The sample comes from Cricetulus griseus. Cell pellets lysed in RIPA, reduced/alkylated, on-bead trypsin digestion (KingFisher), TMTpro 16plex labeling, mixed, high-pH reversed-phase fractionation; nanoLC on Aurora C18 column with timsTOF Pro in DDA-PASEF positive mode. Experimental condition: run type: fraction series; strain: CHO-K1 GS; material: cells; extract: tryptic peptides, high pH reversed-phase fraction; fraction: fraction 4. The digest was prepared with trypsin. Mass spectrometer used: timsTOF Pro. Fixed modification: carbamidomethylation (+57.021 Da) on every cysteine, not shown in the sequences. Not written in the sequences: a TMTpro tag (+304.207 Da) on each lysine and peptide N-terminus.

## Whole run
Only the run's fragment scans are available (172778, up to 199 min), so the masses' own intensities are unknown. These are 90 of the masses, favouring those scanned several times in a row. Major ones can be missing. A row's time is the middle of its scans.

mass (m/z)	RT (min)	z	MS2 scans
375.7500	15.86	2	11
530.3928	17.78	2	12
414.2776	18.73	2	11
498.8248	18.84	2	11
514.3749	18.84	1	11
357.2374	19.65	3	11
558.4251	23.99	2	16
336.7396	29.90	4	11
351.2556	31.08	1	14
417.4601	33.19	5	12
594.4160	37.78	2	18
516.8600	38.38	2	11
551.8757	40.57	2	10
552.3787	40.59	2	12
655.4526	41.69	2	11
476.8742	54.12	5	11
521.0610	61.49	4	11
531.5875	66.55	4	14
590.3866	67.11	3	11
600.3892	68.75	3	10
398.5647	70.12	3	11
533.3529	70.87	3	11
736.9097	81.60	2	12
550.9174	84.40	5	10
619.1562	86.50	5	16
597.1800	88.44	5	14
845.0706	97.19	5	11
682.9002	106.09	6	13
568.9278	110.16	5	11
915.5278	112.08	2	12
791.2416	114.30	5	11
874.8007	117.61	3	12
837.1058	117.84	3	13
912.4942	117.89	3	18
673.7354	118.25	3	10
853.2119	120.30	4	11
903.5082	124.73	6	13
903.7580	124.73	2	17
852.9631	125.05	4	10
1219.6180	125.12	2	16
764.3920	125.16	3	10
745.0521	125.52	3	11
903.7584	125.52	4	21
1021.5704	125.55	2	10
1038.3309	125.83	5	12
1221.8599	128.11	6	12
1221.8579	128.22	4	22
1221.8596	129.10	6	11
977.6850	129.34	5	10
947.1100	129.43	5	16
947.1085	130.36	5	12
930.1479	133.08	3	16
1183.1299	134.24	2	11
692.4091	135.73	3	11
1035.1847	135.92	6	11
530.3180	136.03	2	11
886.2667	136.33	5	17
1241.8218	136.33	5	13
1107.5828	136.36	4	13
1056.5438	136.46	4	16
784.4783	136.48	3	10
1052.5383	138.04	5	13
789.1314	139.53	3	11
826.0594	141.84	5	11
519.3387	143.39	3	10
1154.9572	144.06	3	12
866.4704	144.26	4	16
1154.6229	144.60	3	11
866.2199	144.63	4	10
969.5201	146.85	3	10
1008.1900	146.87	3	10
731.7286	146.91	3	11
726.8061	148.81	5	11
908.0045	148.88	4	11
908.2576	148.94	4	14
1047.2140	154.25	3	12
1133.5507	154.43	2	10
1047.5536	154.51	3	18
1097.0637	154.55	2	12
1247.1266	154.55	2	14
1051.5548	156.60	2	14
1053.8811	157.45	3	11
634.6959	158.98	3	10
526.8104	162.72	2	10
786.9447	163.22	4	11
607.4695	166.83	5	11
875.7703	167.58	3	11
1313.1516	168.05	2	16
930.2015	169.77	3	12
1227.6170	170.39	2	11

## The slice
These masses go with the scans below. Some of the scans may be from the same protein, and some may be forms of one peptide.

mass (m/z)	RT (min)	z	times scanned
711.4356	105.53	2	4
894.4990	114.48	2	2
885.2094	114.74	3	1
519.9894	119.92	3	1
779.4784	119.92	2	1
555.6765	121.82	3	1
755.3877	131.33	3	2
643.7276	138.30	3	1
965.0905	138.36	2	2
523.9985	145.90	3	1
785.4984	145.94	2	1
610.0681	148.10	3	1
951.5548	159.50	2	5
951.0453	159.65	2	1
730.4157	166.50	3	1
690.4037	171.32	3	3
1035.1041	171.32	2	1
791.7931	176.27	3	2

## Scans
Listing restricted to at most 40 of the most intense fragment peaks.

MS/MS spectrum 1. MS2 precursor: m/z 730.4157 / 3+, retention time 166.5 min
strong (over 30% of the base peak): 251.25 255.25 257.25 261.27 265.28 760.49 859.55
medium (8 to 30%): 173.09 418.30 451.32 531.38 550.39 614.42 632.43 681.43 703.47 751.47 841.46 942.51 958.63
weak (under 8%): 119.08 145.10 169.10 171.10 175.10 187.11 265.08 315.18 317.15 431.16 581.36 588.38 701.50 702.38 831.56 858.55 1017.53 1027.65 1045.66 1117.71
Assigned peaks:
451.32: y1
550.39: y2
681.43: y3
841.46: y4
942.51: y5
418.30: b1
531.38: b2
632.43: b3
703.47: b4
760.49: b5
859.55: b6
958.63: b7
1045.66: b8
614.42: b3-H2O
1027.65: b8-H2O
831.56: a6
173.09: internal-TA
Putative peptide: LLTAGVVSAMTCMVK 99%

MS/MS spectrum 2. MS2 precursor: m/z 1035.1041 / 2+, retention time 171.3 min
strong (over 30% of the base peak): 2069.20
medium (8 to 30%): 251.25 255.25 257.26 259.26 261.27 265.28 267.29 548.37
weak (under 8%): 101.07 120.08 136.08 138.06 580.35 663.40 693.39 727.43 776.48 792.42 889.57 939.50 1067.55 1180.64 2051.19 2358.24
Assigned peaks:
548.37: y2
663.40: y3
776.48: y4
889.57: y5
792.42: b4
939.50: b5
1067.55: b6
1180.64: b7
2069.20: parent
120.08: imm F
Putative peptide: VEQMFQILLDPK 90%

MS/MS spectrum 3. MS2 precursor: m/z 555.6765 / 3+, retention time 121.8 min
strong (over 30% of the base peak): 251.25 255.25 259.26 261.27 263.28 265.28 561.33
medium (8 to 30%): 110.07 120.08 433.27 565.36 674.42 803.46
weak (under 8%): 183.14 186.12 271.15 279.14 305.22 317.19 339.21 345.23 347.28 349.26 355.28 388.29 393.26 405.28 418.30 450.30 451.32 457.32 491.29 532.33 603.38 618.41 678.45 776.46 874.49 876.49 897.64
Assigned peaks:
451.32: y1
565.36: y2
678.45: y3
433.27: b1
561.33: b2
674.42: b3
803.46: b4
874.49: b5
405.28: a1
305.22: intact tag
Putative peptide: QQLEALLNK 99%

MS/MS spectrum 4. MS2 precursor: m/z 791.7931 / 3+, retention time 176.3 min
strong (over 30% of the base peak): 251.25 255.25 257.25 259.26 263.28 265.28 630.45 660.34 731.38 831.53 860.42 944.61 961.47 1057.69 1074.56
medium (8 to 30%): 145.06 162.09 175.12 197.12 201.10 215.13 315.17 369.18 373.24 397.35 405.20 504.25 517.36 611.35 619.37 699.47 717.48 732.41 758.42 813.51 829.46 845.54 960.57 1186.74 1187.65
Assigned peaks:
175.12: y1
504.25: y5
660.34: y7
731.38: y8
860.42: y9
961.47: y10
1074.56: y11
1187.65: y12
517.36: b2
630.45: b3
717.48: b4
831.53: b5
944.61: b6
1057.69: b7
1186.74: b8
699.47: b4-H2O
813.51: b5-H2O
145.06: internal-SG
315.17: internal-ISN
Putative peptide: VLISNLLELLTEAGVSGQGR 99%

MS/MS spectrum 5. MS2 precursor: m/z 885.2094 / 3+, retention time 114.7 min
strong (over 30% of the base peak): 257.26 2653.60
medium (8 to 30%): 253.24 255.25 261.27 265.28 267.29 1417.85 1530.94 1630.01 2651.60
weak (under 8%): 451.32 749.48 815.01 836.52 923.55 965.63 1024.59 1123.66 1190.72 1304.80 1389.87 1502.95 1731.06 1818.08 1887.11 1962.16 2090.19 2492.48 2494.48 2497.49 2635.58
Assigned peaks:
451.32: y1
749.48: y4
836.52: y5
923.55: y6
1024.59: y7
1123.66: y8
965.63: b3
1190.72: b5
1304.80: b6
1417.85: b7
1530.94: b8
1630.01: b9
1731.06: b10
1818.08: b11
1962.16: b13
2090.19: b14
1887.11: b12-H2O
1389.87: a7
1502.95: a8
2653.60: parent
Putative peptide: DLKPQNILVTSSGQIK 99%

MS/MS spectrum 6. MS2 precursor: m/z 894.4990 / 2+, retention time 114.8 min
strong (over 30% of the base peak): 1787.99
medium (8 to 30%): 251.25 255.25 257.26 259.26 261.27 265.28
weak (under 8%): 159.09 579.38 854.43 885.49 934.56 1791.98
Assigned peaks:
579.38: y3
934.56: y7
854.43: b4
885.49: parent-H2O^2+
1787.99: parent
159.09: imm W
Putative peptide: SWFEGQGLAGK 60%

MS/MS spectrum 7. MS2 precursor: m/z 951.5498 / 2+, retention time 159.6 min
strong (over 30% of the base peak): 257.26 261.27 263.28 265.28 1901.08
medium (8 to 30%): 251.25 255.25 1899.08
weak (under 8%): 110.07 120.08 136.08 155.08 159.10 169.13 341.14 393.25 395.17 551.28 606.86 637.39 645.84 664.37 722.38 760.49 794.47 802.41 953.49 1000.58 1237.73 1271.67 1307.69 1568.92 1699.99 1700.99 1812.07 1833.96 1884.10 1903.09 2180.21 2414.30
Assigned peaks: no assignments
Putative peptide: unassigned

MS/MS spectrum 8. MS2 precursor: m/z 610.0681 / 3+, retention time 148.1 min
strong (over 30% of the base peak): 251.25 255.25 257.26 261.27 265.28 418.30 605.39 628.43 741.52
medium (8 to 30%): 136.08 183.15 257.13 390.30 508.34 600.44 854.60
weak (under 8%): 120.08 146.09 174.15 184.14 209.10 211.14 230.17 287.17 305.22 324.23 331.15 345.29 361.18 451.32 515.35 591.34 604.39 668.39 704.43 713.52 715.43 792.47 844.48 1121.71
Assigned peaks:
451.32: y1
508.34: y2
605.39: y3
418.30: b1
515.35: b2
628.43: b3
741.52: b4
854.60: b5
844.48: y5-NH3
390.30: a1
600.44: a3
713.52: a4
604.39: parent-NH3^3+
324.23: internal-PIL
Putative peptide: IPILLIQQPGK 99%

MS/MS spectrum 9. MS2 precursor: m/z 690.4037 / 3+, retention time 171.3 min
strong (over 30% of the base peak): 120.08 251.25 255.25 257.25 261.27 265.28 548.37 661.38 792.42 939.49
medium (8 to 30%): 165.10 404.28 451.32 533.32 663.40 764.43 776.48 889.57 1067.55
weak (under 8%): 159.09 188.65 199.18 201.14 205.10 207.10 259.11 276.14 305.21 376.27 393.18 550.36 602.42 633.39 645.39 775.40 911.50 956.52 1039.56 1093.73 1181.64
The same neutral mass as scan 2, at another charge and at about the same time. The peaks in common include scan 2's b4, b5, b6, y2, y3, y4 and y5.
Assigned peaks:
451.32: y1
548.37: y2
663.40: y3
776.48: y4
889.57: y5
404.28: b1
533.32: b2
661.38: b3
792.42: b4
939.49: b5
1067.55: b6
645.39: y3-H2O
775.40: b4-NH3
633.39: a3
764.43: a4
911.50: a5
1039.56: a6
276.14: internal-FQ
120.08: imm F
305.21: intact tag
Putative peptide: VEQMFQILLDPK 99%

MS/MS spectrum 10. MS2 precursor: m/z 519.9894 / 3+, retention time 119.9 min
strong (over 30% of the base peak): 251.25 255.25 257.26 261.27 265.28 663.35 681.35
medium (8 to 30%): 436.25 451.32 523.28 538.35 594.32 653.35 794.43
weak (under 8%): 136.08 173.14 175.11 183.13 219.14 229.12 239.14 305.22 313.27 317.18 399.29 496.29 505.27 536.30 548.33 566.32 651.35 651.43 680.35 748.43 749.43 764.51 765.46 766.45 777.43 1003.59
Assigned peaks:
451.32: y1
538.35: y2
651.43: y3
764.51: y4
436.25: b1
523.28: b2
594.32: b3
681.35: b4
794.43: b5
505.27: b2-H2O
663.35: b4-H2O
566.32: a3
653.35: a4
766.45: a5
Putative peptide: MSASILLSK 99%

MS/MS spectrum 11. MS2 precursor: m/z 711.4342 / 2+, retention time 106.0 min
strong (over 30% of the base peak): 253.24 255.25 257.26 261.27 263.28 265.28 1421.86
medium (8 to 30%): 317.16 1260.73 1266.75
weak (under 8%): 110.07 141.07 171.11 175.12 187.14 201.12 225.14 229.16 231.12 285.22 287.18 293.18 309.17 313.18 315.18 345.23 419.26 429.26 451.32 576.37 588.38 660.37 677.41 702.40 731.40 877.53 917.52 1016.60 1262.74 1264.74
Assigned peaks:
175.12: y1
1016.60: y10
576.37: b3
677.41: b4
877.53: b6
315.18: y3-H2O
1421.86: parent
Putative peptide: TVATLSVLGTR 90%

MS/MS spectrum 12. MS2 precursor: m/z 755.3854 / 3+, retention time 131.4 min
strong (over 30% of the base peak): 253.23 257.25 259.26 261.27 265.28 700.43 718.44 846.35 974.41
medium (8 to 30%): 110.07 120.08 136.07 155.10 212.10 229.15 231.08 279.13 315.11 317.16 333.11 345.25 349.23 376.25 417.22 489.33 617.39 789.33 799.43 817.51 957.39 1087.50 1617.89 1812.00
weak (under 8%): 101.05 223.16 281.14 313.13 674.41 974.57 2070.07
Assigned peaks:
417.22: y4
789.33: y7
846.35: y8
974.41: y9
1087.50: y10
376.25: b1
489.33: b2
617.39: b3
718.44: b4
817.51: b5
957.39: y9-NH3
700.43: b4-H2O
Putative peptide: AIQTVSCLLQGPCDAGNR 99%

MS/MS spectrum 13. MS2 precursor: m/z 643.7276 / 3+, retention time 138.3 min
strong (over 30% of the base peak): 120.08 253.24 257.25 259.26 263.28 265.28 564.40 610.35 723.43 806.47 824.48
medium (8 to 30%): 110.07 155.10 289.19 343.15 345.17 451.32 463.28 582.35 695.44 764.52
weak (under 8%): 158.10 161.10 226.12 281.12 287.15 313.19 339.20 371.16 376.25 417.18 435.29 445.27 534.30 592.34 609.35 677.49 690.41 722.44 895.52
Assigned peaks:
451.32: y1
564.40: y2
677.49: y3
764.52: y4
376.25: b1
463.28: b2
610.35: b3
723.43: b4
824.48: b5
895.52: b6
445.27: b2-H2O
592.34: b3-H2O
806.47: b5-H2O
435.29: a2
582.35: a3
695.44: a4
120.08: imm F
Putative peptide: ASFITANGVSLLK 99%

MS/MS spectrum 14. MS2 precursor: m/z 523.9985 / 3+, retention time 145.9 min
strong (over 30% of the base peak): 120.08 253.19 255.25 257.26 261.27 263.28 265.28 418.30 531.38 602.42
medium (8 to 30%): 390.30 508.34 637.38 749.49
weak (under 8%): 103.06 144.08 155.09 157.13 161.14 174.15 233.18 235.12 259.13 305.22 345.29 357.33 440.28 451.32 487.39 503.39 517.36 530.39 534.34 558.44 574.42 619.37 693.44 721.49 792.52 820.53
Assigned peaks:
451.32: y1
508.34: y2
637.38: y3
418.30: b1
531.38: b2
602.42: b3
749.49: b4
820.53: b5
619.37: y3-H2O
390.30: a1
503.39: a2
574.42: a3
721.49: a4
120.08: imm F
Putative peptide: IIAFALEGK 99%

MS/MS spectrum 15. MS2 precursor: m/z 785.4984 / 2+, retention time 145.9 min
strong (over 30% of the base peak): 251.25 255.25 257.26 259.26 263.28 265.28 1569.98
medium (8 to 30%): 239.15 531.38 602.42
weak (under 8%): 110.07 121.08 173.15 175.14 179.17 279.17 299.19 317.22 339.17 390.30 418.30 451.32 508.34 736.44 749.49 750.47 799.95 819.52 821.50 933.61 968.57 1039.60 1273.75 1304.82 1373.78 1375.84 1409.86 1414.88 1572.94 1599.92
The same neutral mass as scan 14, in a different charge state and at about the same time. Shared peaks include that scan's b1, b2, b3, b4, y1 and y2.
Assigned peaks:
451.32: y1
508.34: y2
750.47: y4
821.50: y5
968.57: y6
1039.60: y7
418.30: b1
531.38: b2
602.42: b3
749.49: b4
933.61: b6
390.30: a1
1569.98: parent
Putative peptide: IIAFALEGK 90%

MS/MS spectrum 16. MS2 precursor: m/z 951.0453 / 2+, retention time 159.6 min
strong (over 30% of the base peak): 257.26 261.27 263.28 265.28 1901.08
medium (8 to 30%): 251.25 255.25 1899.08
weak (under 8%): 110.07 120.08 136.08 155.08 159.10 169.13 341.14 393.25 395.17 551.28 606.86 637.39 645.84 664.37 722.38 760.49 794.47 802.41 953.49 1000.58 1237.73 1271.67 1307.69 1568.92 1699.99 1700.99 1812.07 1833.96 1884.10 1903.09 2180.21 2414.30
Assigned peaks: no assignments
Putative peptide: unidentified

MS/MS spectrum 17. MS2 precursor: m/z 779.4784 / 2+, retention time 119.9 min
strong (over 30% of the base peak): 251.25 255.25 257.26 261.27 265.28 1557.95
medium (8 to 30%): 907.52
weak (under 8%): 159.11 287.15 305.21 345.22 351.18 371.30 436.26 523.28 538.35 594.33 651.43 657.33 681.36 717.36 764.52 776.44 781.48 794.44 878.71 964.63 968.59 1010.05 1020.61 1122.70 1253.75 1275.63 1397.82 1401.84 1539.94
The same neutral mass as scan 10, at another charge and at about the same time. Shared peaks include scan 10's b1, b2, b3, b4, b5, y2, y3 and y4.
Assigned peaks:
538.35: y2
651.43: y3
764.52: y4
964.63: y6
1122.70: y8
436.26: b1
523.28: b2
594.33: b3
681.36: b4
794.44: b5
907.52: b6
1020.61: b7
776.44: b5-H2O
1557.95: parent
305.21: intact tag
Putative peptide: MSASILLSK 90%

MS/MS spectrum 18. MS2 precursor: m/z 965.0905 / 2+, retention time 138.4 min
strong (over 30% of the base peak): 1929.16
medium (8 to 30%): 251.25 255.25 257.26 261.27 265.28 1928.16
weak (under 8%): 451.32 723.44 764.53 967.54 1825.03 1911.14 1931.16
The same neutral mass as scan 13, in a different charge state and at about the same time. Shared peaks include that scan's b4, y1 and y4.
Assigned peaks:
451.32: y1
764.53: y4
723.44: b4
1929.16: parent
Putative peptide: ASFITANGVSLLK 90%

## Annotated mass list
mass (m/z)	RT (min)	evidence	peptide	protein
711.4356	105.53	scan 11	TVATLSVLGTR	Unc45a
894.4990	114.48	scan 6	SWFEGQGLAGK (uncertain)	Unc45a, if the peptide is right
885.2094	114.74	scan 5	DLKPQNILVTSSGQIK	Cdk6
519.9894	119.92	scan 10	MSASILLSK	Unc45a
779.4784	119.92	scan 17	MSASILLSK	Unc45a
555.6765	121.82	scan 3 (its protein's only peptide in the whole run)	QQLEALLNK	N-alpha-acetyltransferase 38, NatC auxiliary subunit (A0A3L7GMQ5) (rests on one peptide)
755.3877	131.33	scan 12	AIQTVSCLLQGPCDAGNR	Unc45a
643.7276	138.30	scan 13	ASFITANGVSLLK	Unc45a
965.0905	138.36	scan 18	ASFITANGVSLLK	Unc45a
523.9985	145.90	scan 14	IIAFALEGK	Tgoln2
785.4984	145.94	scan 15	IIAFALEGK	Tgoln2
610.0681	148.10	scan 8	IPILLIQQPGK	Pop1
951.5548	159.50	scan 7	unlabelled	-
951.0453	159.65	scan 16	unlabelled	-
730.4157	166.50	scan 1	LLTAGVVSAMTCMVK	Unc45a
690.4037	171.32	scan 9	VEQMFQILLDPK	Unc45a
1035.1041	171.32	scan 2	VEQMFQILLDPK	Unc45a
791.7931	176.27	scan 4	VLISNLLELLTEAGVSGQGR	Unc45a

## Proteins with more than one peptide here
- Scans 1, 2, 4, 9, 10, 11, 12, 13, 17 and 18: 7 peptides of Protein unc-45 homolog A (Unc45a, A0A9J7FQL1). These scans cover residues 195-206, 272-282, 335-354, 411-419, 456-473, 513-525 and 681-695 of its 986 residues. Scan 6 may belong here too.